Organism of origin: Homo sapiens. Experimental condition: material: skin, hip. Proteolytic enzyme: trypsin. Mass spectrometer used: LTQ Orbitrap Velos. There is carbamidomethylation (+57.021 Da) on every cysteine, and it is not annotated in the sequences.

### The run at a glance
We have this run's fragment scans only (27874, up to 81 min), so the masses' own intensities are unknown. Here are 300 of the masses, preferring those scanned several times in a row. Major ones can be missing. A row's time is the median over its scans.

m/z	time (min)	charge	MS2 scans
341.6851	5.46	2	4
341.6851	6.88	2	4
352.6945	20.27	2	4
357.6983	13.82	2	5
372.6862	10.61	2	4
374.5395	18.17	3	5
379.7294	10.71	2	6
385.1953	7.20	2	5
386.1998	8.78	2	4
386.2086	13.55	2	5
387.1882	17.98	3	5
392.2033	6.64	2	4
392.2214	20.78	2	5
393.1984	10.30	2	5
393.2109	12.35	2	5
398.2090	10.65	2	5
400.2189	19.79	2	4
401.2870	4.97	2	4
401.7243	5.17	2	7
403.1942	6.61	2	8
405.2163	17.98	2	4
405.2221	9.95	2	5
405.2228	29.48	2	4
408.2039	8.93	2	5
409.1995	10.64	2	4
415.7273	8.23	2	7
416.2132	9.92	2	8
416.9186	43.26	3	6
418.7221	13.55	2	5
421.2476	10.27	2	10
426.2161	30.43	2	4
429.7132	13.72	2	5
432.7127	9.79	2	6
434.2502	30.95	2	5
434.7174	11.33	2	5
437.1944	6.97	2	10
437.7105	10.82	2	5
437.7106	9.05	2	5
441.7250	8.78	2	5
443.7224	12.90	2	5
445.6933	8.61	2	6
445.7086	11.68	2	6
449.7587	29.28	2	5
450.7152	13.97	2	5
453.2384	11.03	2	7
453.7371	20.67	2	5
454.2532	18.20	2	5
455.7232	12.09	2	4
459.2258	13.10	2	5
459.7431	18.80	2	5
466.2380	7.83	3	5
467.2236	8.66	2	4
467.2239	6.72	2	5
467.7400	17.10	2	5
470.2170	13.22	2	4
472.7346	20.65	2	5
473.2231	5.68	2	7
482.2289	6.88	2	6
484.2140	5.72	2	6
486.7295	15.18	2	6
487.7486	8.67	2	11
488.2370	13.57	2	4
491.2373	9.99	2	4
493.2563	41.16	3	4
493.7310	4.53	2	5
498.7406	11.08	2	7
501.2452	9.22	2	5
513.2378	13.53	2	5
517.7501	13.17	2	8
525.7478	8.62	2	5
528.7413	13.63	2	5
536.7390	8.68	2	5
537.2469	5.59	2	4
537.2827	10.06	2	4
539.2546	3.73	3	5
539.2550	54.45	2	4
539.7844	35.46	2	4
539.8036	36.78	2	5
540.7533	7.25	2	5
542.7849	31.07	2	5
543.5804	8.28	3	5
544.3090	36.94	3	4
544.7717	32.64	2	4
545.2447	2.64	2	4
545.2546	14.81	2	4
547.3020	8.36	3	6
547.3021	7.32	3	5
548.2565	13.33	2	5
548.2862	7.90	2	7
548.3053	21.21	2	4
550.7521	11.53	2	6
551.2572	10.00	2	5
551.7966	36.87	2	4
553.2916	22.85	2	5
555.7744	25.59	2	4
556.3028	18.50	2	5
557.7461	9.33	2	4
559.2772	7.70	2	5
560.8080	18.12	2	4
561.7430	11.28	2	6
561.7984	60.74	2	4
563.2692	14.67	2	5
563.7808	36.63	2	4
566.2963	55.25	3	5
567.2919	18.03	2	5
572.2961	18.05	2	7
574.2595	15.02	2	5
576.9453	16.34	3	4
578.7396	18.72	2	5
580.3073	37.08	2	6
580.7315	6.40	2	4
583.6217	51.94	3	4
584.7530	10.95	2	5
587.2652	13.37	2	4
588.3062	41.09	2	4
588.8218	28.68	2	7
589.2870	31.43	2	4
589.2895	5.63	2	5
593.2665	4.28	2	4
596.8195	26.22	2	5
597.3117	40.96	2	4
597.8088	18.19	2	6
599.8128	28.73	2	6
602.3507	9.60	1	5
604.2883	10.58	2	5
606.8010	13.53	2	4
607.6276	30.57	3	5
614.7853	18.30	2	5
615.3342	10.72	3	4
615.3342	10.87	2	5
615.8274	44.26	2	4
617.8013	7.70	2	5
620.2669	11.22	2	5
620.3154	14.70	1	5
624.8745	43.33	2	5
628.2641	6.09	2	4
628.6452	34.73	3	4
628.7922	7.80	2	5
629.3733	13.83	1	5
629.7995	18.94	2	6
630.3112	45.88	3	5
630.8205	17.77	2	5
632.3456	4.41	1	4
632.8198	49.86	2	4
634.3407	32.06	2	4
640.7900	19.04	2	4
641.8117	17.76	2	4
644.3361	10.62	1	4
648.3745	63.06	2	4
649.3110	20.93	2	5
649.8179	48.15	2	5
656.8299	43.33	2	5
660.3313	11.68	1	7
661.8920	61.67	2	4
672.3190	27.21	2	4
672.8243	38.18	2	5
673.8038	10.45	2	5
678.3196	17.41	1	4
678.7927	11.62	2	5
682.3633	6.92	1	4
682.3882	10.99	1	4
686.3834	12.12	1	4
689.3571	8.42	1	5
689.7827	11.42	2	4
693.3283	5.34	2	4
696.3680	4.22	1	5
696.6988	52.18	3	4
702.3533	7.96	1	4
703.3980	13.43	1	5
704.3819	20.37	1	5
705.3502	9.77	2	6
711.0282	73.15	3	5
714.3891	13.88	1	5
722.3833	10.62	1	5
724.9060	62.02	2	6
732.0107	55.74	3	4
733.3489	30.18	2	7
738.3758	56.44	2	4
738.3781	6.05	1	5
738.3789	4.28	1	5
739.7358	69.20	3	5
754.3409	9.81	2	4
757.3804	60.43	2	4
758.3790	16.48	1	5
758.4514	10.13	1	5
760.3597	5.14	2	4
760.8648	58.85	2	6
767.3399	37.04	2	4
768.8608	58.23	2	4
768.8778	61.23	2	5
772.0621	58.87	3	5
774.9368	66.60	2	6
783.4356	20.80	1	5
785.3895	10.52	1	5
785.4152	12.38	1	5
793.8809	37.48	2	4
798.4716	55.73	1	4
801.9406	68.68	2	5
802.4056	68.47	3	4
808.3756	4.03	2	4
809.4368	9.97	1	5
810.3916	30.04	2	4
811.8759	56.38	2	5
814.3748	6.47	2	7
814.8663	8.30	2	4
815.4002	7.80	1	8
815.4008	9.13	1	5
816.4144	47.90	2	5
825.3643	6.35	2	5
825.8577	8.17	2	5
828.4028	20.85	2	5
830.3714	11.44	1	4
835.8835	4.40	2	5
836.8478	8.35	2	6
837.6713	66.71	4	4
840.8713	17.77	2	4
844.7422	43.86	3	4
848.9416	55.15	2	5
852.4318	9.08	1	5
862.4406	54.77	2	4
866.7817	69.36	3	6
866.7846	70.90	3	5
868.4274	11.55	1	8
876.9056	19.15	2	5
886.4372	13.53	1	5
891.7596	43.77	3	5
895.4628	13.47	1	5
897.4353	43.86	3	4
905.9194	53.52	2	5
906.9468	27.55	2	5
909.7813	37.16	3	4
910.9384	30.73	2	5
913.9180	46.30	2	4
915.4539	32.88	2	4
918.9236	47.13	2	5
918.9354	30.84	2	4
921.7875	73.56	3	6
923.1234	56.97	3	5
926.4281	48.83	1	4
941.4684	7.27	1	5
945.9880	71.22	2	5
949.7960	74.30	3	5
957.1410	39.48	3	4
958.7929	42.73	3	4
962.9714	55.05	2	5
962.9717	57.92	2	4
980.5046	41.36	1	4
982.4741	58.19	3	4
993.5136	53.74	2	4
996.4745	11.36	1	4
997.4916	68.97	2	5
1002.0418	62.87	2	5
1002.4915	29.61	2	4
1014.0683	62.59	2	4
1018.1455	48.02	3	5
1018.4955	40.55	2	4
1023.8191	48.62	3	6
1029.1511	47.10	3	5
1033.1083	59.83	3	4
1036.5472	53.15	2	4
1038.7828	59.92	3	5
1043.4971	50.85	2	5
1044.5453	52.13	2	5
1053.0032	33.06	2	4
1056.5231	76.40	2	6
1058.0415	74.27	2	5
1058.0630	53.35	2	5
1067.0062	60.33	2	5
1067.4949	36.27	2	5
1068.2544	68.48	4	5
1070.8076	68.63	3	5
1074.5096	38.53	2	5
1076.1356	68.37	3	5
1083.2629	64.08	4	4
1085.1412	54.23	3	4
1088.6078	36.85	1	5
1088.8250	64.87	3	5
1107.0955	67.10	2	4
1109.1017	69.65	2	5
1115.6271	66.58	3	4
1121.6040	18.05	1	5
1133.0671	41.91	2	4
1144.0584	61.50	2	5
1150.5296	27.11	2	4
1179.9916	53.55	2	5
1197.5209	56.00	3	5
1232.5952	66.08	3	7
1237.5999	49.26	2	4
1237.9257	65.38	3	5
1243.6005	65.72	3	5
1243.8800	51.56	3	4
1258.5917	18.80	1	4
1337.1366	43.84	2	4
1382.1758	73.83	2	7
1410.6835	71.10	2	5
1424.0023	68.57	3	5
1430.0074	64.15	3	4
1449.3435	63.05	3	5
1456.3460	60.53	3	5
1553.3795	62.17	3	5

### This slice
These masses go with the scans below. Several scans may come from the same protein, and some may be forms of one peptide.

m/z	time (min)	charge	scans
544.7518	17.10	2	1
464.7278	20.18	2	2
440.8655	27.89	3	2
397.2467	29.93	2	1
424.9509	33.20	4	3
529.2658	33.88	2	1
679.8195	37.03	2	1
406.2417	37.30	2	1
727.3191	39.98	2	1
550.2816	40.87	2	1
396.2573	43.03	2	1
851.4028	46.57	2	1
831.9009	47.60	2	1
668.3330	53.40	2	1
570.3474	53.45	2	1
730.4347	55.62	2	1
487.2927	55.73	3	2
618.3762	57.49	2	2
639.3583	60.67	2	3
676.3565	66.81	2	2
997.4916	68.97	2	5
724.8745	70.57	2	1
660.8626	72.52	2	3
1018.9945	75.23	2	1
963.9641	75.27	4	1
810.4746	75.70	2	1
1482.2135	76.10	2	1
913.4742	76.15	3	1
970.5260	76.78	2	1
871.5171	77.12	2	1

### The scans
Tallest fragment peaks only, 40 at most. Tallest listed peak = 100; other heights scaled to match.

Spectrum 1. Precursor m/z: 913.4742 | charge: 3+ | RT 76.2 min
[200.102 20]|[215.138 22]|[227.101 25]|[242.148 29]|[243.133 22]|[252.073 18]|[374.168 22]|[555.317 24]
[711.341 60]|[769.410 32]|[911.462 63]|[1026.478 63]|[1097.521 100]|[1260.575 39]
First choice: LEIGQDLIQVAVAQYADTVRPEFY
Assignment confidence: good
Alternative assignments: n/a
Protein: Collagen alpha-3(VI) chain (COL6A3, P12111)
Interpreted peaks:
y9+: 1097.521
y8+: 1026.478
y7+: 911.462
y5+: 711.341
y10+: 1260.575
b7+: 769.410
IQ internal: 242.148
PE internal: 227.101
b2+: 243.133
a2+: 215.138
PEF internal: 374.168
AQ internal: 200.102

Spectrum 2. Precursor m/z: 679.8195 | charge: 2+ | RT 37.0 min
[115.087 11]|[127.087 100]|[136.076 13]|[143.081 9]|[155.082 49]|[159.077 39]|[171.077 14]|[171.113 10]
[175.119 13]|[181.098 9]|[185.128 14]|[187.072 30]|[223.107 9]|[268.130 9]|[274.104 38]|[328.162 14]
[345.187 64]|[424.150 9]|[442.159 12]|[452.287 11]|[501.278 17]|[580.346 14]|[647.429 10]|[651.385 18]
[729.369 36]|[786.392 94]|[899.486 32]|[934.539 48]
First choice: GETGDLGPMGVP[+15.9949]GR
Assignment confidence: fair
Alternative assignments: n/a
Protein: Collagen alpha-3(VI) chain (COL6A3, P12111), if the peptide is right
Interpreted peaks:
GP-CO internal: 127.087
y8+: 786.392
y3+: 345.187
GP internal: 155.082
a2+: 159.077
TGD internal: 274.104
y7+: 729.369
y9+: 899.486
b2+: 187.072
y5+: 501.278
P[+15.9949]G internal: 171.077
y3-NH3+: 328.162
y1+: 175.119
b5-H2O+: 442.159
LG internal: 171.113
P[+15.9949]G-CO internal: 143.081

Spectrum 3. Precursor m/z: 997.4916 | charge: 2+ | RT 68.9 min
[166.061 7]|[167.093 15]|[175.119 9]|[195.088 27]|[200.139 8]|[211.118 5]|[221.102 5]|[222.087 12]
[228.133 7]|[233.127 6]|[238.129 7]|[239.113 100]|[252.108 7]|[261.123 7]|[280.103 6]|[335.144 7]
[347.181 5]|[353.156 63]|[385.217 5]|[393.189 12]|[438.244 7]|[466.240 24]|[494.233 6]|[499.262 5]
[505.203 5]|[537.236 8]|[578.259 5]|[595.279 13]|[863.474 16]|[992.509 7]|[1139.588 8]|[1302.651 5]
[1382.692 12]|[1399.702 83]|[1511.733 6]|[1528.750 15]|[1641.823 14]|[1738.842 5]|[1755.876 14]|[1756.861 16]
First choice: THNLEPYFESFINNLR
Assignment confidence: firm
Alternative assignments: n/a
Protein: Keratin, type II cytoskeletal 1 (KRT1, P04264) (or a close relative)
Interpreted peaks:
b2+: 239.113
y11+: 1399.702
b3+: 353.156
b4+: 466.240
y7+: 863.474
y12+: 1528.750
y14+: 1755.876
y13+: 1641.823
b5+: 595.279
y1+: 175.119
NL-CO internal: 200.139
y9+: 1139.588
EPYF internal: 537.236
b3-H2O+: 335.144
y8+: 992.509
HN internal: 252.108
NL internal: 228.133
PY internal: 261.123
a4+: 438.244
HNLE internal: 494.233
PY-CO internal: 233.127
y12-NH3+: 1511.733
y4-NH3+: 499.262
y14-NH3+: 1738.842
a2+: 211.118
b5-NH3+: 578.259
y3-NH3+: 385.217
b2-H2O+: 221.102
y10+: 1302.651

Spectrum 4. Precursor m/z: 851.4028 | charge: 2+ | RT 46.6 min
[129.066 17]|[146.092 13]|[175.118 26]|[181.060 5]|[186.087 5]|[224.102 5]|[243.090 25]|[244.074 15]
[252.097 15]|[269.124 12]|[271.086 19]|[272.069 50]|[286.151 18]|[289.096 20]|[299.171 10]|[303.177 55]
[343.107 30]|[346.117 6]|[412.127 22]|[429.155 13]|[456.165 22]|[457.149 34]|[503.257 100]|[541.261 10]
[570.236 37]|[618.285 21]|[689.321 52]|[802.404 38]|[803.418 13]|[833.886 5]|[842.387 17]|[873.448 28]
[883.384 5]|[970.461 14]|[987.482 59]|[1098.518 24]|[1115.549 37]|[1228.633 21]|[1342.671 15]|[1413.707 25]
First choice: QCANLQNAIADAEQR
Assignment confidence: firm
Alternative assignments: n/a
Protein: Keratin, type II cytoskeletal 5 (KRT5, P13647) (or a close relative)
Interpreted peaks:
y4+: 503.257
y9+: 987.482
y2+: 303.177
y6+: 689.321
b2-NH3+: 272.069
y7+: 802.404
b5-NH3+: 570.236
y10+: 1115.549
b4-NH3+: 457.149
b3-NH3+: 343.107
y8+: 873.448
y1+: 175.118
y13+: 1413.707
y10-NH3+: 1098.518
b4-H2O+: 456.165
y11+: 1228.633
y5+: 618.285
b2+: 289.096
b2-H2O+: 271.086
y2-NH3+: 286.151
y12+: 1342.671
y9-NH3+: 970.461
ANL internal: 299.171
CAN internal: 346.117
AN internal: 186.087

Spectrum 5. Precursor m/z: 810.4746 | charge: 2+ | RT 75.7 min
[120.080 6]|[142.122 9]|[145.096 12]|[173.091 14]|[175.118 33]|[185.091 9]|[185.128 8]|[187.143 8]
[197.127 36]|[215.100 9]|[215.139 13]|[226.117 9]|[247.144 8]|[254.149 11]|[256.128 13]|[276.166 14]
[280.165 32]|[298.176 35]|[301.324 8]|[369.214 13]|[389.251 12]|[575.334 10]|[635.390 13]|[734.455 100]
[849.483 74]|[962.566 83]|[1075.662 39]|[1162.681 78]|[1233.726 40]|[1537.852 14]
First choice: LTTAASLLDVFVLTR
Assignment confidence: firm
Alternative assignments: n/a
Protein: SUN domain-containing protein 2 (SUN2, Q9UH99)
Interpreted peaks:
y6+: 734.455
y8+: 962.566
y10+: 1162.681
y7+: 849.483
y11+: 1233.726
b2-H2O+: 197.127
b3-H2O+: 298.176
y1+: 175.118
TA internal: 173.091
y2+: 276.166
y5+: 635.390
b2+: 215.139
b4-H2O+: 369.214
y3+: 389.251
TA-CO internal: 145.096
DV internal: 215.100
VF internal: 247.144
a2+: 187.143
immonium F: 120.080

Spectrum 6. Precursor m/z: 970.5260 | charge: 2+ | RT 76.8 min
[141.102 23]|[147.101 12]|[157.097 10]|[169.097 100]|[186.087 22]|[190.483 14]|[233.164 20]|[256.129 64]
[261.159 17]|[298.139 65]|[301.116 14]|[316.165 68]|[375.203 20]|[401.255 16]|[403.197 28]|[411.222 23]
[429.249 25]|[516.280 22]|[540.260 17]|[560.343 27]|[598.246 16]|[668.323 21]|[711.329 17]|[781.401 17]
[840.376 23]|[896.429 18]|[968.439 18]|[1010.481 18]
First choice: NADPAELEQIVLSPAFIL
Assignment confidence: good
Alternative assignments: n/a
Protein: Collagen alpha-3(VI) chain (COL6A3, P12111)
Interpreted peaks:
y5+: 560.343
b8+: 840.376
b2+: 186.087
b9+: 968.439
b7+: 711.329
b6+: 598.246
b3+: 301.116

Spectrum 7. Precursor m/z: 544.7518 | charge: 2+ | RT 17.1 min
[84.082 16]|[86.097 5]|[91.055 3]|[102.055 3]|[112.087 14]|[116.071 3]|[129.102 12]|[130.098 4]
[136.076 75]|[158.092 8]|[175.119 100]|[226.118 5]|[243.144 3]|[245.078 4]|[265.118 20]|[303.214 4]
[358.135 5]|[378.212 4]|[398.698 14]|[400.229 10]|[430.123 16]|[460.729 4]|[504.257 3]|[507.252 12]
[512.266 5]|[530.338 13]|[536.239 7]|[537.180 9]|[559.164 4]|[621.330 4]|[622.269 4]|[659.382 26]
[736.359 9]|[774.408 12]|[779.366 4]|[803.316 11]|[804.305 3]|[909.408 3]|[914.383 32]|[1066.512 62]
First choice: YEDEINKR and a sodium ion in place of a proton (+21.982 Da), position not fixed by the fragments
Assignment confidence: good
Alternative assignments: n/a
Protein: Keratin, type II cytoskeletal 1 (KRT1, P04264) (or a close relative)
Interpreted peaks:
y1+: 175.119
immonium Y: 136.076
b7+: 914.383
y5+: 659.382
immonium K-NH3: 84.082
b3+: 430.123
immonium R-NH3: 112.087
y4+: 530.338
y6+: 774.408
y3-NH3+: 400.229
y1-NH3+: 158.092
parent-NH3++: 536.239
immonium L/I: 86.097
y2+: 303.214
b4+: 559.164
DE internal: 245.078
NK internal: 243.144
immonium E: 102.055

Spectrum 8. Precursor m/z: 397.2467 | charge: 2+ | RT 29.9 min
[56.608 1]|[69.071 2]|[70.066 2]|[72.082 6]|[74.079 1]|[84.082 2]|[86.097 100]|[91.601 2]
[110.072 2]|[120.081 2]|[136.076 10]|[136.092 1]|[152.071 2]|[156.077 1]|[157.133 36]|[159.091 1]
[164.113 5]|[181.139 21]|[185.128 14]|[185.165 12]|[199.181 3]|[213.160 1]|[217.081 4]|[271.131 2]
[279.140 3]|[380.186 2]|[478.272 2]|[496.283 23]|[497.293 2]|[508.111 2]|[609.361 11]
First choice: IAISDIR[+6.0201]
Assignment confidence: tentative
Alternative assignments: LALSDLR[+6.0201] (tentative)
The I/L forms fit the peaks equally well.
Protein: Centrosomal protein of 135 kDa (CEP135, Q66GS9) (or a close relative)
Interpreted peaks (best match):
immonium L/I: 86.097
a2+: 157.133
y4+: 496.283
y1+: 181.139
b2+: 185.128
y5+: 609.361
y1-NH3+: 164.113
y4-H2O+: 478.272

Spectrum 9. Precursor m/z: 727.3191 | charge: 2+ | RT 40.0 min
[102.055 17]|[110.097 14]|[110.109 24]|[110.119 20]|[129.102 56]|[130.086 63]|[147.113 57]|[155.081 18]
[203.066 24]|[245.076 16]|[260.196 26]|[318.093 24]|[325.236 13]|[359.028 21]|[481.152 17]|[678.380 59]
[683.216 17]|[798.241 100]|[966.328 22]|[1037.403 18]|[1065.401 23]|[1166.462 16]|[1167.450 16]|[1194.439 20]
First choice: SDDEVDDPAVELK with a sodium ion in place of a proton (+21.982 Da) (unlocalised)
Assignment confidence: good
Alternative assignments: n/a
Protein: Collagen alpha-3(VI) chain (COL6A3, P12111)
Interpreted peaks:
b7+: 798.241
y1-NH3+: 130.086
y1+: 147.113
y1-H2O+: 129.102
y2+: 260.196
b2+: 203.066
b3+: 318.093
b10+: 1065.401
b9+: 966.328
b11+: 1194.439
a10+: 1037.403
DDE[+21.9819]V internal: 481.152
immonium E: 102.055
b6+: 683.216

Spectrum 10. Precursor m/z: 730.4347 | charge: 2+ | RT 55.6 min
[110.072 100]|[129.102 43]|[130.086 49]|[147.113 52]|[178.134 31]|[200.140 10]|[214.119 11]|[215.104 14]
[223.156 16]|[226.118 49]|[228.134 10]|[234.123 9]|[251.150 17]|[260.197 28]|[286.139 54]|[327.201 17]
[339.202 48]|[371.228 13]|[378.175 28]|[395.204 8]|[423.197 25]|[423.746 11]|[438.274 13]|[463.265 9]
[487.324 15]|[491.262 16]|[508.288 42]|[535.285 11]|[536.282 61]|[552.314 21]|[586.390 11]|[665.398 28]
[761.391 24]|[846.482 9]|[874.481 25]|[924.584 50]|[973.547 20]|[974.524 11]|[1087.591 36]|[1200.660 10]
First choice: IGDLHPQIVNLLK
Assignment confidence: firm
Alternative assignments: n/a
Protein: Collagen alpha-3(VI) chain (COL6A3, P12111)
Interpreted peaks:
immonium H: 110.072
b5+: 536.282
b3+: 286.139
y1+: 147.113
y8+: 924.584
y1-NH3+: 130.086
PQ internal: 226.118
PQI internal: 339.202
y1-H2O+: 129.102
a5+: 508.288
b10+: 1087.591
y2+: 260.197
PQIVNL internal: 665.398
b8+: 874.481
GDLH internal: 423.197
b7+: 761.391
PQIVN internal: 552.314
b9+: 973.547
LH internal: 251.150
IVN internal: 327.201
LH-CO internal: 223.156
y4+: 487.324
PQIV internal: 438.274
VN internal: 214.119
b10-H2O++: 535.285
y5+: 586.390
b11+: 1200.660
NL internal: 228.134
NL-CO internal: 200.140
a8+: 846.482

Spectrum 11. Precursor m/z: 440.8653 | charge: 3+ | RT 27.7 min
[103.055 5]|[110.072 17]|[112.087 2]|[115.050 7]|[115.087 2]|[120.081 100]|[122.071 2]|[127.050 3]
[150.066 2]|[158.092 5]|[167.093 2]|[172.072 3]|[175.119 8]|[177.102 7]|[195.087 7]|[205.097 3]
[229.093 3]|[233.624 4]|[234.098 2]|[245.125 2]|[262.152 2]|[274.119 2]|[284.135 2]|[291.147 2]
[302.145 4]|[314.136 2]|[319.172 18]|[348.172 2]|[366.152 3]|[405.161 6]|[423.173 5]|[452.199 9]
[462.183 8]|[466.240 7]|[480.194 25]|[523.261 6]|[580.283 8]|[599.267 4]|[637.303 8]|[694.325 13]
First choice: HGGGGGGFGGGGFGSR
Assignment confidence: firm
Alternative assignments: n/a
Protein: Keratin, type II cytoskeletal 2 epidermal (KRT2, P35908) (or a close relative)
Interpreted peaks:
immonium F: 120.081
b7+: 480.194
y3+: 319.172
immonium H: 110.072
y8+: 694.325
a7+: 452.199
y6+: 580.283
y1+: 175.119
y7+: 637.303
b7-H2O+: 462.183
GF-CO internal: 177.102
GG internal: 115.050
b2+: 195.087
y4+: 466.240
y5+: 523.261
b6-H2O+: 405.161
b6+: 423.173
y1-NH3+: 158.092
y3-NH3+: 302.145
y4++: 233.624
GF internal: 205.097
b5+: 366.152
GGGG internal: 229.093
GGG internal: 172.072
a2+: 167.093
b3-H2O+: 234.098
y2-NH3+: 245.125
immonium R-NH3: 112.087
y2+: 262.152
b8++: 314.136

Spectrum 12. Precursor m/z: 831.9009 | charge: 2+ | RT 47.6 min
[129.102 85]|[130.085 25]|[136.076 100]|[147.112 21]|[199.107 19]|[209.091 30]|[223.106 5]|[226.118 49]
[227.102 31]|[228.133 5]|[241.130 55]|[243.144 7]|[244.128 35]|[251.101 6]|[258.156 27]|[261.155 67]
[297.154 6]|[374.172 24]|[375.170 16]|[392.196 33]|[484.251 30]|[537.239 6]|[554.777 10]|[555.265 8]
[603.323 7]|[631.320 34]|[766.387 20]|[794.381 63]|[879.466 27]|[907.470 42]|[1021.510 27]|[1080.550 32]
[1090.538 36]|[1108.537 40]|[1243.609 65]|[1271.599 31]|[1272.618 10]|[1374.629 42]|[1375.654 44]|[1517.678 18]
First choice: TRPEFYLNSYMNK
Assignment confidence: firm
Alternative assignments: n/a
Protein: Collagen alpha-3(VI) chain (COL6A3, P12111)
Interpreted peaks:
immonium Y: 136.076
y1-H2O+: 129.102
y2+: 261.155
a10+: 1243.609
b6+: 794.381
b2-NH3+: 241.130
b7+: 907.470
b9+: 1108.537
b9-H2O+: 1090.538
y2-NH3+: 244.128
b5+: 631.320
y3+: 392.196
a9+: 1080.550
b10+: 1271.599
PE internal: 227.102
PE-H2O internal: 209.091
b4+: 484.251
b8+: 1021.510
b2+: 258.156
a7+: 879.466
y1-NH3+: 130.085
PEF internal: 374.172
y1+: 147.112
a6+: 766.387
PE-CO internal: 199.107
y3-NH3+: 375.170
b9++: 554.777
y4+: 555.265
a5+: 603.323
y2-H2O+: 243.144
SY internal: 251.101
LN internal: 228.133
SY-CO internal: 223.106

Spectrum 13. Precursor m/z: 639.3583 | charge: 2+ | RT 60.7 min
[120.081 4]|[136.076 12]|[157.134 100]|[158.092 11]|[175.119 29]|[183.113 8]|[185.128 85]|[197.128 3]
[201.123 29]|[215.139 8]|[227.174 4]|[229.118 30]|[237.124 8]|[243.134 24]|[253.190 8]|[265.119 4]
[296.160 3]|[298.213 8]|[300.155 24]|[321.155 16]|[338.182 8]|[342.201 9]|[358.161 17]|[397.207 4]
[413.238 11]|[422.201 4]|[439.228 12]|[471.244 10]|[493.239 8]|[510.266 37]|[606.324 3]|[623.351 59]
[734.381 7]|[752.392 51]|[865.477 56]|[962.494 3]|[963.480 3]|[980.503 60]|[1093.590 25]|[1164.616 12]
First choice: LALDIEIATYR
Assignment confidence: tentative
Alternative assignments: LALDLEIATYR (tentative)
The I/L forms fit the peaks equally well.
Protein: Keratin, type II cytoskeletal 1 (KRT1, P04264) (or a close relative)
Interpreted peaks (best match):
a2+: 157.134
b2+: 185.128
y8+: 980.503
y5+: 623.351
y7+: 865.477
y6+: 752.392
y4+: 510.266
LD internal: 229.118
y1+: 175.119
LD-CO internal: 201.123
y9+: 1093.590
ALD internal: 300.155
IE internal: 243.134
DIE internal: 358.161
y2-NH3+: 321.155
y3+: 439.228
immonium Y: 136.076
y10+: 1164.616
b4+: 413.238
y1-NH3+: 158.092
LDIE internal: 471.244
LDI internal: 342.201
y4-NH3+: 493.239
b3+: 298.213
IE-CO internal: 215.139
y2+: 338.182
TY-CO internal: 237.124
y6-H2O+: 734.381
TY internal: 265.119
y3-NH3+: 422.201
y8-H2O+: 962.494
y5-NH3+: 606.324
y8-NH3+: 963.480

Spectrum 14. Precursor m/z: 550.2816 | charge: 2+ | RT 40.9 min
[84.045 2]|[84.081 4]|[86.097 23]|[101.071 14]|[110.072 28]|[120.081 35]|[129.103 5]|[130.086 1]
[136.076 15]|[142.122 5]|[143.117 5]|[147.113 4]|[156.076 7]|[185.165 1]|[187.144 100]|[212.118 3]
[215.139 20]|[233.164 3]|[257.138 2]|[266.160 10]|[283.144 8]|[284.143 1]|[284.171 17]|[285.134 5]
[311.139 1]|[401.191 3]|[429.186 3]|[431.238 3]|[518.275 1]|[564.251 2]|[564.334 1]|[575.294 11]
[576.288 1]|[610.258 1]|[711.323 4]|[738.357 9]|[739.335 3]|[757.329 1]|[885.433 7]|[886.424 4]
First choice: TLFYGSFHK
Assignment confidence: firm
Alternative assignments: n/a
Protein: Collagen alpha-1(XII) chain (COL12A1, Q99715)
Interpreted peaks:
a2+: 187.144
immonium F: 120.081
immonium H: 110.072
immonium L/I: 86.097
b2+: 215.139
y2+: 284.171
immonium Y: 136.076
y5+: 575.294
y2-H2O+: 266.160
y6+: 738.357
FY-CO internal: 283.144
y7+: 885.433
FH internal: 285.134
y1-H2O+: 129.103
y1+: 147.113
immonium K-NH3: 84.081
GSFH internal: 429.186
y3+: 431.238
FH-CO internal: 257.138
y4+: 518.275
y1-NH3+: 130.086
FY internal: 311.139

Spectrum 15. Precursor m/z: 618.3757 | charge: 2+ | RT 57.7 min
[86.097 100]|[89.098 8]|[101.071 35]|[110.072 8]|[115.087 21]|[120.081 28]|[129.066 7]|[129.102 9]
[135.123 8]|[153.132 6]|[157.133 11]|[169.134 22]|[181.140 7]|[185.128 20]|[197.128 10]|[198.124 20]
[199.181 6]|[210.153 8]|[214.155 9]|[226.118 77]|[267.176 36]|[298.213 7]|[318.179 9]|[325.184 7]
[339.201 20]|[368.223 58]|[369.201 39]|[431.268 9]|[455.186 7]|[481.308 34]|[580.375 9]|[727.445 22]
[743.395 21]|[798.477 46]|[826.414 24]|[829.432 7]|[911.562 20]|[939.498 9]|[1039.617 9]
First choice: VPQIAFVITGGK[+6.0201]
Assignment confidence: firm
Alternative assignments: n/a
Protein: Collagen alpha-3(VI) chain (COL6A3, P12111)
Interpreted peaks:
immonium L/I: 86.097
PQ internal: 226.118
y4+: 368.223
y8+: 798.477
y3+: 267.176
immonium Q: 101.071
y5+: 481.308
immonium F: 120.081
a2+: 169.134
y7+: 727.445
PQ-CO internal: 198.124
IA internal: 185.128
PQI internal: 339.201
y9+: 911.562
IA-CO internal: 157.133
b2+: 197.128
AFV internal: 318.179
y6+: 580.375
y10+: 1039.617
y1-H2O+: 135.123
y2+: 210.153
b3+: 325.184
y1+: 153.132

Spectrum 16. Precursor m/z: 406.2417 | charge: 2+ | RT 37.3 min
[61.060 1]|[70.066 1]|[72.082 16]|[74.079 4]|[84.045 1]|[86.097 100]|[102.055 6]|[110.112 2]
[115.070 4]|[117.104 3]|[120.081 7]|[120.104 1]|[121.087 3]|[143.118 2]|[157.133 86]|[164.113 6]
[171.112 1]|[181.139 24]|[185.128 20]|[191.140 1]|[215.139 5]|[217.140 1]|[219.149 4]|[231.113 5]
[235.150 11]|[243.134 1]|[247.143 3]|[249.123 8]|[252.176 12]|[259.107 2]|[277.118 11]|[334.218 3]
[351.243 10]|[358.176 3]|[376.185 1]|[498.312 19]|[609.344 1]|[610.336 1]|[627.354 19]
First choice: ALEFVAR[+6.0201]
Assignment confidence: firm
Alternative assignments: n/a
Protein: Collagen alpha-3(VI) chain (COL6A3, P12111)
Interpreted peaks:
immonium L/I: 86.097
a2+: 157.133
y1+: 181.139
b2+: 185.128
y4+: 498.312
y5+: 627.354
immonium V: 72.082
y2+: 252.176
EF internal: 277.118
y2-NH3+: 235.150
y3+: 351.243
EF-CO internal: 249.123
immonium F: 120.081
immonium E: 102.055
y1-NH3+: 164.113
LE-CO internal: 215.139
FV-CO internal: 219.149
FV internal: 247.143
y3-NH3+: 334.218
EFV-H2O internal: 358.176
EF-H2O internal: 259.107
VA-CO internal: 143.118
y5-H2O+: 609.344
immonium E-H2O: 84.045
LE internal: 243.134
VA internal: 171.112
EFV internal: 376.185

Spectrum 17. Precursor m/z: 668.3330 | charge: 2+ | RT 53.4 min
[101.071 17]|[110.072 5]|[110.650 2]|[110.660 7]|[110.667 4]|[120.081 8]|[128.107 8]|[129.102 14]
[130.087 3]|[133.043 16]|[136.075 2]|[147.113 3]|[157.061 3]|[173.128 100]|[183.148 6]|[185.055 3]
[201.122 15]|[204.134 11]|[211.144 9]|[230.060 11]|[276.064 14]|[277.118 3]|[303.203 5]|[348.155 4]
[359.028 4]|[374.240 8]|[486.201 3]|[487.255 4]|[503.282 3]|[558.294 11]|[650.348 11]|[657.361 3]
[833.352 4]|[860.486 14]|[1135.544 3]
First choice: TVCDPLFEAVGK
Assignment confidence: firm
Alternative assignments: n/a
Protein: Caveolin-1 (CAV1, Q03135)
Interpreted peaks:
a2+: 173.128
immonium C(cam): 133.043
b2+: 201.122
CD internal: 276.064
y1-H2O+: 129.102
y8+: 860.486
y6+: 650.348
y2+: 204.134
PLFEA internal: 558.294
PL internal: 211.144
immonium F: 120.081
y4+: 374.240
PL-CO internal: 183.148
y3+: 303.203
FEA internal: 348.155
PLFE internal: 487.255
y10+: 1135.544
y5+: 503.282
FE internal: 277.118
y1+: 147.113
CDPL internal: 486.201
PLFEAV internal: 657.361
y1-NH3+: 130.087

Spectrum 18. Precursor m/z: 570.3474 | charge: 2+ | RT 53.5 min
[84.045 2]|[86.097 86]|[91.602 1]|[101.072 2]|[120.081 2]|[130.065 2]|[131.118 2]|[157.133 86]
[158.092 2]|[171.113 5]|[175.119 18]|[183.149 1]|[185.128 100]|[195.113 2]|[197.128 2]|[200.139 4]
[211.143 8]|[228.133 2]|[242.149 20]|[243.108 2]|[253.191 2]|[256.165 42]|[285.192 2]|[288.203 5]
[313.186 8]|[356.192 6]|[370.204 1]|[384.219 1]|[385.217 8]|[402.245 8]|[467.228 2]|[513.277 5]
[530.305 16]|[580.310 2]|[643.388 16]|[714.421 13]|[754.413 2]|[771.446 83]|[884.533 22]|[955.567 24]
First choice: ALALGALQNIR
Assignment confidence: firm
Alternative assignments: n/a
Protein: Collagen alpha-1(XII) chain (COL12A1, Q99715)
Interpreted peaks:
b2+: 185.128
a2+: 157.133
immonium L/I: 86.097
y7+: 771.446
b3+: 256.165
y9+: 955.567
y8+: 884.533
LQ internal: 242.149
y1+: 175.119
y5+: 643.388
y4+: 530.305
y6+: 714.421
y3-NH3+: 385.217
ALQ internal: 313.186
y3+: 402.245
LQN internal: 356.192
y4-NH3+: 513.277
y2+: 288.203
LG internal: 171.113
NI-CO internal: 200.139
QN internal: 243.108
immonium Q: 101.072
y1-NH3+: 158.092
NI internal: 228.133
y7-NH3+: 754.413
immonium Q-NH3: 84.045

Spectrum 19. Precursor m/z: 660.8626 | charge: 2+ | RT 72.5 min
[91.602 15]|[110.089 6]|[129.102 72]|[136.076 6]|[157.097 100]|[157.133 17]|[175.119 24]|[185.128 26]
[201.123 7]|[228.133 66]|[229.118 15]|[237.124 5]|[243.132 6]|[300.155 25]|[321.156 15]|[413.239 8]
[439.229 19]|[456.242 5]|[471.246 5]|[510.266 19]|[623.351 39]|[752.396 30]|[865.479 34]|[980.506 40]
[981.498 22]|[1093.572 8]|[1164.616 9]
First choice: [+43.0058]-LALDIEIATYR
Assignment confidence: tentative
Alternative assignments: [+43.0058]-LALDLEIATYR (tentative)
The I/L forms fit the peaks equally well.
Protein: Keratin, type II cytoskeletal 1 (KRT1, P04264) (or a close relative)
Interpreted peaks (best match):
b1+: 157.097
a1+: 129.102
b2+: 228.133
y8+: 980.506
y5+: 623.351
y7+: 865.479
y6+: 752.396
AL internal: 185.128
ALD internal: 300.155
y1+: 175.119
y4+: 510.266
y3+: 439.229
AL-CO internal: 157.133
LD internal: 229.118
y2-NH3+: 321.156
y10+: 1164.616
y9+: 1093.572
ALDI internal: 413.239
LD-CO internal: 201.123
IE internal: 243.132
immonium Y: 136.076
LDIE internal: 471.246
b4+: 456.242

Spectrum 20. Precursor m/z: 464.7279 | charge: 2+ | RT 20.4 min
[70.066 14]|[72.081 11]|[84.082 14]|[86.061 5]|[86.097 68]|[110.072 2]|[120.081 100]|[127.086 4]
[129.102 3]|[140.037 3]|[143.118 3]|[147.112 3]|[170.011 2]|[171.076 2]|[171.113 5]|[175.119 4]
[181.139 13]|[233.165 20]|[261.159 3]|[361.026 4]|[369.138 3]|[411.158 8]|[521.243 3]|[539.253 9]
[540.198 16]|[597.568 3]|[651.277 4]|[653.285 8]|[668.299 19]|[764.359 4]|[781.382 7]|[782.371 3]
First choice: FLENEDR[+6.0201]
Assignment confidence: firm
Alternative assignments: n/a
Protein: Alpha-1-antitrypsin (SERPINA1, P01009)
Interpreted peaks:
immonium F: 120.081
immonium L/I: 86.097
a2+: 233.165
y5+: 668.299
y1+: 181.139
y4+: 539.253
y6+: 781.382
y5-NH3+: 651.277
y6-NH3+: 764.359
b2+: 261.159
y4-H2O+: 521.243

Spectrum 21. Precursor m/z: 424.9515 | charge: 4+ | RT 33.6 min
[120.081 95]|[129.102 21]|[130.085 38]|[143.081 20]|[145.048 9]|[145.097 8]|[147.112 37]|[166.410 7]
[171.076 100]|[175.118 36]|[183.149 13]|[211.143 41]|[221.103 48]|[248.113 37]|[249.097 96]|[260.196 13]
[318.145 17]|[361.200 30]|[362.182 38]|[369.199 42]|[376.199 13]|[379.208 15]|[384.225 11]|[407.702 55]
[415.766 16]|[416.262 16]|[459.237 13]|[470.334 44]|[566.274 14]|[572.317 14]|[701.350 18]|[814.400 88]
First choice: unidentified

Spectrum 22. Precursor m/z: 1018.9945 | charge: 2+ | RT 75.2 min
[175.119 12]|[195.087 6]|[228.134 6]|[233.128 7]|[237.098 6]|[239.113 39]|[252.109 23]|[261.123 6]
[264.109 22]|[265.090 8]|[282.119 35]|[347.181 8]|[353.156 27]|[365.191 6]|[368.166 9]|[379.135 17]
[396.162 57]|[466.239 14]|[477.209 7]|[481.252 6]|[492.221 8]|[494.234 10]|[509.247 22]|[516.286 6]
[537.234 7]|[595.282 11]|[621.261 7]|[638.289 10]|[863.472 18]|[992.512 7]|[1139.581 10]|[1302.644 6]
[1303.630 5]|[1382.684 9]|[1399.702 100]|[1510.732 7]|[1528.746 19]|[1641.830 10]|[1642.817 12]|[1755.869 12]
Against scan 3, this peptide measures about 43.01 Da heavier. Recurring here: that scan's y7+, y8+, y9+, y10+, y11+, y12+, y13+ and y14+. Shifted by that mass: that scan's b2+ to 282.119, b3+ to 396.162, b4+ to 509.247, b5+ to 638.289.
First choice: [+43.0058]-THNLEPYFESFINNLR
Assignment confidence: good
Alternative assignments: n/a
Protein: Keratin, type II cytoskeletal 1 (KRT1, P04264) (or a close relative)
Interpreted peaks:
y11+: 1399.702
b3+: 396.162
b2+: 282.119
HN internal: 252.109
b4+: 509.247
b2-H2O+: 264.109
y12+: 1528.746
y7+: 863.472
b3-NH3+: 379.135
y14+: 1755.869
y1+: 175.119
y13+: 1641.830
HNLE internal: 494.234
b5+: 638.289
y9+: 1139.581
a3+: 368.166
y11-NH3+: 1382.684
b4-NH3+: 492.221
y8+: 992.512
EPYF internal: 537.234
PY-CO internal: 233.128
b5-NH3+: 621.261
y12-H2O+: 1510.732
a4+: 481.252
y10+: 1302.644
PY internal: 261.123
NL internal: 228.134
HNL internal: 365.191
y4+: 516.286

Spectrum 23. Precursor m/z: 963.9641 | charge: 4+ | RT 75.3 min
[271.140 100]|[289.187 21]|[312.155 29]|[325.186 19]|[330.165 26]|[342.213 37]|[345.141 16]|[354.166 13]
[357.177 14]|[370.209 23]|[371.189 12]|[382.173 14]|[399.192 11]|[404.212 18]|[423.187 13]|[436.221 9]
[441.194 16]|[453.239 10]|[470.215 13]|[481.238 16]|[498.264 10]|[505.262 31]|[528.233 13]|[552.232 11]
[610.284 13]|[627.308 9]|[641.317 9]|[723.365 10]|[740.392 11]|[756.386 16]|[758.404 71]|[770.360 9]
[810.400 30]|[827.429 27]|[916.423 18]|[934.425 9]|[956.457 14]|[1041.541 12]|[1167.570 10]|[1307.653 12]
First choice: unidentified

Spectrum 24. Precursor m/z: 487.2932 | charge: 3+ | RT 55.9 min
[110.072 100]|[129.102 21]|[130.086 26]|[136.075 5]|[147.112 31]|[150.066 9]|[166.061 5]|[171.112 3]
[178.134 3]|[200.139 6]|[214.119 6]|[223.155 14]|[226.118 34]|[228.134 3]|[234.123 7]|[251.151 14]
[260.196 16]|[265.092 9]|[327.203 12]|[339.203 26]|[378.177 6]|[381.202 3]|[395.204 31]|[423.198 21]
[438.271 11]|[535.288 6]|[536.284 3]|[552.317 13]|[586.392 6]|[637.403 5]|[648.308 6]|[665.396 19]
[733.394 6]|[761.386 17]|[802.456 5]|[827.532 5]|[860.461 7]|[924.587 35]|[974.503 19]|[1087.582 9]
Same neutral mass as scan 10, at another charge and at about the same time. The peaks in common include scan 10's b5+, b7+, b10+, y1+, y2+, y5+ and y8+.
First choice: IGDLHPQIVNLLK
Assignment confidence: firm
Alternative assignments: n/a
Protein: Collagen alpha-3(VI) chain (COL6A3, P12111)
Interpreted peaks:
immonium H: 110.072
y8+: 924.587
PQ internal: 226.118
y1+: 147.112
PQI internal: 339.203
y1-NH3+: 130.086
y1-H2O+: 129.102
GDLH internal: 423.198
PQIVNL internal: 665.396
b7+: 761.386
y2+: 260.196
LH internal: 251.151
LH-CO internal: 223.155
PQIVN internal: 552.317
IVN internal: 327.203
PQIV internal: 438.271
b10+: 1087.582
VN internal: 214.119
a7+: 733.394
b10-H2O++: 535.288
NL-CO internal: 200.139
y5+: 586.392
y7+: 827.532
b7++: 381.202
b5+: 536.284
b2+: 171.112
NL internal: 228.134

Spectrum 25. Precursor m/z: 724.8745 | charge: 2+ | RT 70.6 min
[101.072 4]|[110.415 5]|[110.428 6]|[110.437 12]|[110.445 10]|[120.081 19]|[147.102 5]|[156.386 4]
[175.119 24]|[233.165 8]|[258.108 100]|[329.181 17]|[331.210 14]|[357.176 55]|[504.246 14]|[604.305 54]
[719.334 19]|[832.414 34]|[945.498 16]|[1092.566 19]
First choice: [+43.0058]-DVVFLLDGSEGVR
Assignment confidence: good
Alternative assignments: n/a
Protein: Collagen alpha-3(VI) chain (COL6A3, P12111)
Interpreted peaks:
b2+: 258.108
b3+: 357.176
y6+: 604.305
y8+: 832.414
y1+: 175.119
y10+: 1092.566
y7+: 719.334
immonium F: 120.081
a3+: 329.181
y9+: 945.498
y3+: 331.210
b4+: 504.246

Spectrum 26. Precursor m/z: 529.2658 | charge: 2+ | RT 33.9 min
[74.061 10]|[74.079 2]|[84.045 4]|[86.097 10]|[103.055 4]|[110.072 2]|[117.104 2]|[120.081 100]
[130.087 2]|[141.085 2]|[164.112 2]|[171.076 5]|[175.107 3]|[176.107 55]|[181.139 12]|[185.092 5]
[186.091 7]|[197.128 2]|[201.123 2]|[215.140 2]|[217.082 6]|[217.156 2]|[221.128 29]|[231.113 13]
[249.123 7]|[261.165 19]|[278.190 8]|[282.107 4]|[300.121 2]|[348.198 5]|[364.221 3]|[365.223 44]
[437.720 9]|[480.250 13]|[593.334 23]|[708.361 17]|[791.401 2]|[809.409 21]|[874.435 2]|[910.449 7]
First choice: FTTDLDSPR[+6.0201]
Assignment confidence: firm
Alternative assignments: n/a
Protein: Tenascin (TNC, P24821)
Interpreted peaks:
immonium F: 120.081
y3+: 365.223
a2+: 221.128
y5+: 593.334
y7+: 809.409
y2-NH3+: 261.165
y6+: 708.361
b2-H2O+: 231.113
y4+: 480.250
y1+: 181.139
immonium L/I: 86.097
immonium T: 74.061
y2+: 278.190
b2+: 249.123
y8+: 910.449
TD internal: 217.082
SP internal: 185.092
y3-NH3+: 348.198
DSP-H2O internal: 282.107
y1-NH3+: 164.112
y7-H2O+: 791.401
DSP internal: 300.121

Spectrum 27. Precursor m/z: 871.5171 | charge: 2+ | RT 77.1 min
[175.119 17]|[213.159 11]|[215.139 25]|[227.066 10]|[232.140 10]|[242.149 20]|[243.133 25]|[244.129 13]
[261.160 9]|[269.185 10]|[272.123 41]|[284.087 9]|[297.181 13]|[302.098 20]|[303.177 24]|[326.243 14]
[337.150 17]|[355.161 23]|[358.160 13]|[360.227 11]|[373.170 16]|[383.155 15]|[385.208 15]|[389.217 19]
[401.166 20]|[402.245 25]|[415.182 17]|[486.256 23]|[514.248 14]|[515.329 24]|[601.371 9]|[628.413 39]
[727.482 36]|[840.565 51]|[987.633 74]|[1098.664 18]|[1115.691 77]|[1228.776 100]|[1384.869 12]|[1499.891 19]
First choice: IEDGVLQFLVLLVAGR
Assignment confidence: firm
Alternative assignments: n/a
Protein: Collagen alpha-3(VI) chain (COL6A3, P12111)
Interpreted peaks:
y11+: 1228.776
y10+: 1115.691
y9+: 987.633
y8+: 840.565
DGV internal: 272.123
y6+: 628.413
y7+: 727.482
a2+: 215.139
b2+: 243.133
y4+: 402.245
y5+: 515.329
y3+: 303.177
a5+: 486.256
EDGV internal: 401.166
LQ internal: 242.149
EDG internal: 302.098
y14+: 1499.891
LQF internal: 389.217
y10-NH3+: 1098.664
b4+: 415.182
y1+: 175.119
DGVL internal: 385.208
b5+: 514.248
LVL internal: 326.243
b3+: 358.160
y13+: 1384.869
VL internal: 213.159
FLV internal: 360.227
y2+: 232.140
FL internal: 261.160
EDG-H2O internal: 284.087

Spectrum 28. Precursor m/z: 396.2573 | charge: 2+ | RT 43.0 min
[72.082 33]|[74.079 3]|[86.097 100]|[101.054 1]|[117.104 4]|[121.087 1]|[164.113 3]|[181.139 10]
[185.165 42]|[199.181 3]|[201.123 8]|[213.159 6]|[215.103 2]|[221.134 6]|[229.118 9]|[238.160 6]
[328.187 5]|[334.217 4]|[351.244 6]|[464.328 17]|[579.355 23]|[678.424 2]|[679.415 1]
First choice: LVIDGLR[+6.0201]
Assignment confidence: good
Alternative assignments: LVDIGLR[+6.0201] (speculative)
The peaks leave doubt about the order of one residue pair.
Protein: Laminin subunit alpha-4 (LAMA4, Q16363) (or a close relative)
Interpreted peaks (best match):
immonium L/I: 86.097
a2+: 185.165
immonium V: 72.082
y5+: 579.355
y1+: 181.139
ID internal: 229.118
ID-CO internal: 201.123
y3+: 351.244
b2+: 213.159
VID internal: 328.187
y3-NH3+: 334.217
y1-NH3+: 164.113
y6+: 678.424

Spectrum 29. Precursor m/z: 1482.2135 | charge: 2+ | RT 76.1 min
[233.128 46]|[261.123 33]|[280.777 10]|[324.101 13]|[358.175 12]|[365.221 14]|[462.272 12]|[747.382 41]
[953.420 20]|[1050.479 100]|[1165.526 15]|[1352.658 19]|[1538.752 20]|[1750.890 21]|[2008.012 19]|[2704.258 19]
First choice: YPPPAVESDAADIVFLIDSSEGVRPDGF
Assignment confidence: good
Alternative assignments: n/a
Protein: Collagen alpha-3(VI) chain (COL6A3, P12111)
Interpreted peaks:
y10+: 1050.479
a2+: 233.128
y7+: 747.382
b2+: 261.123
y16+: 1750.890
y14+: 1538.752
y19+: 2008.012
y11+: 1165.526
PPAV internal: 365.221
PPPAV internal: 462.272
b3+: 358.175

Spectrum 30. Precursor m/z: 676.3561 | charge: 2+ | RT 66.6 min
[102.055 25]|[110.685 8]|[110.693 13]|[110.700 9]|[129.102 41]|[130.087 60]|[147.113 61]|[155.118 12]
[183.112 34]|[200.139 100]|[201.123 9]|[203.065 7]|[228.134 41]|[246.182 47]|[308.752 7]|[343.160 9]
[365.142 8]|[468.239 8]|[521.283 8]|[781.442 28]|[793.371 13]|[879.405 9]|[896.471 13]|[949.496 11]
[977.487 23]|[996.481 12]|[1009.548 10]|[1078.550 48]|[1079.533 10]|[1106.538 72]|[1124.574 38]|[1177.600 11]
First choice: NLDLDSIIAEVK plus a sodium ion in place of a proton (+21.982 Da), site not determined
Assignment confidence: good
Alternative assignments: n/a
Protein: Keratin, type II cytoskeletal 2 epidermal (KRT2, P35908) (or a close relative)
Interpreted peaks:
a2+: 200.139
b10+: 1106.538
y1+: 147.113
y1-NH3+: 130.087
y2+: 246.182
y1-H2O+: 129.102
b2+: 228.134
y10+: 1124.574
SI-H2O internal: 183.112
y7+: 781.442
y8+: 896.471
y9+: 1009.548
SI internal: 201.123
b3+: 343.160
y4+: 468.239
DS internal: 203.065

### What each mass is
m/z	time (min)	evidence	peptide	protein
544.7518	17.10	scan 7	YEDEINKR with a sodium ion in place of a proton (+21.982 Da); the site is not settled	KRT1 (or a close relative)
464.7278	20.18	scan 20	FLENEDR[+6.0201]	SERPINA1
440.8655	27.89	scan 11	HGGGGGGFGGGGFGSR	KRT2 (or a close relative)
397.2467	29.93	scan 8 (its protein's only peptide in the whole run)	IAISDIR[+6.0201] (I or L uncertain)	CEP135 (or a close relative) (rests on one peptide)
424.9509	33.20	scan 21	no label	-
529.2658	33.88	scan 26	FTTDLDSPR[+6.0201]	TNC
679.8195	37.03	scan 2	GETGDLGPMGVP[+15.9949]GR (uncertain)	COL6A3, if the peptide is right
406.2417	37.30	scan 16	ALEFVAR[+6.0201]	COL6A3
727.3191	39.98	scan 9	SDDEVDDPAVELK with a sodium ion in place of a proton (+21.982 Da) (unlocalised)	COL6A3
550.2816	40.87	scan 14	TLFYGSFHK	COL12A1
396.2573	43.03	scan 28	LVIDGLR[+6.0201]	LAMA4 (or a close relative)
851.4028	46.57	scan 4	QCANLQNAIADAEQR	KRT5 (or a close relative)
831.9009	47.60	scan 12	TRPEFYLNSYMNK	COL6A3
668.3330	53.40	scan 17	TVCDPLFEAVGK	CAV1
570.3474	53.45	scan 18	ALALGALQNIR	COL12A1
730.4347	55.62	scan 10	IGDLHPQIVNLLK	COL6A3
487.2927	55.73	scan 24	IGDLHPQIVNLLK	COL6A3
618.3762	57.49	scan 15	VPQIAFVITGGK[+6.0201]	COL6A3
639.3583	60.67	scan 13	LALDIEIATYR (I or L uncertain)	KRT1 (or a close relative)
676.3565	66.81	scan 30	NLDLDSIIAEVK + a sodium ion in place of a proton (+21.982 Da) (site open)	KRT2 (or a close relative)
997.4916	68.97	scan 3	THNLEPYFESFINNLR	KRT1 (or a close relative)
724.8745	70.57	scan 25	[+43.0058]-DVVFLLDGSEGVR	COL6A3
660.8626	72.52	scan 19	[+43.0058]-LALDIEIATYR (I or L uncertain)	KRT1 (or a close relative)
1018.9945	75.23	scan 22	[+43.0058]-THNLEPYFESFINNLR	KRT1 (or a close relative)
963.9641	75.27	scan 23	no label	-
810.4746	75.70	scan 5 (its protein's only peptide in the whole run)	LTTAASLLDVFVLTR	SUN2 (rests on one peptide)
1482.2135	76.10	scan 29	YPPPAVESDAADIVFLIDSSEGVRPDGF	COL6A3
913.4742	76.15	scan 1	LEIGQDLIQVAVAQYADTVRPEFY	COL6A3
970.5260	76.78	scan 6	NADPAELEQIVLSPAFIL	COL6A3
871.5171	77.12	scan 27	IEDGVLQFLVLLVAGR	COL6A3

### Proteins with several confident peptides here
- Scans 1, 6, 9, 10, 12, 15, 16, 24, 25, 27 and 29: 10 peptides of Collagen alpha-3(VI) chain (COL6A3, P12111). These scans cover residues 475-498, 936-951, 977-994, 1002-1014, 1029-1041, 1076-1088, 1348-1360, 1425-1452, 1519-1525 and 1743-1754 of its 3177 residues. Scan 2 may belong here too.
- Scans 3, 7, 13, 19 and 22: 3 peptides of Keratin, type II cytoskeletal 1 (KRT1, P04264). These scans cover residues 224-239, 270-277 and 473-483 of its 644 residues. 2 of the peptides could also come from a close relative.
- Scans 11 and 30: 2 peptides of Keratin, type II cytoskeletal 2 epidermal (KRT2, P35908). These scans cover residues 46-61 and 342-353 of its 639 residues. 1 of the peptides could also come from a close relative.
- Scans 14 and 18: 2 peptides of Collagen alpha-1(XII) chain (COL12A1, Q99715). These scans cover residues 2385-2395 and 2642-2650 of its 3063 residues.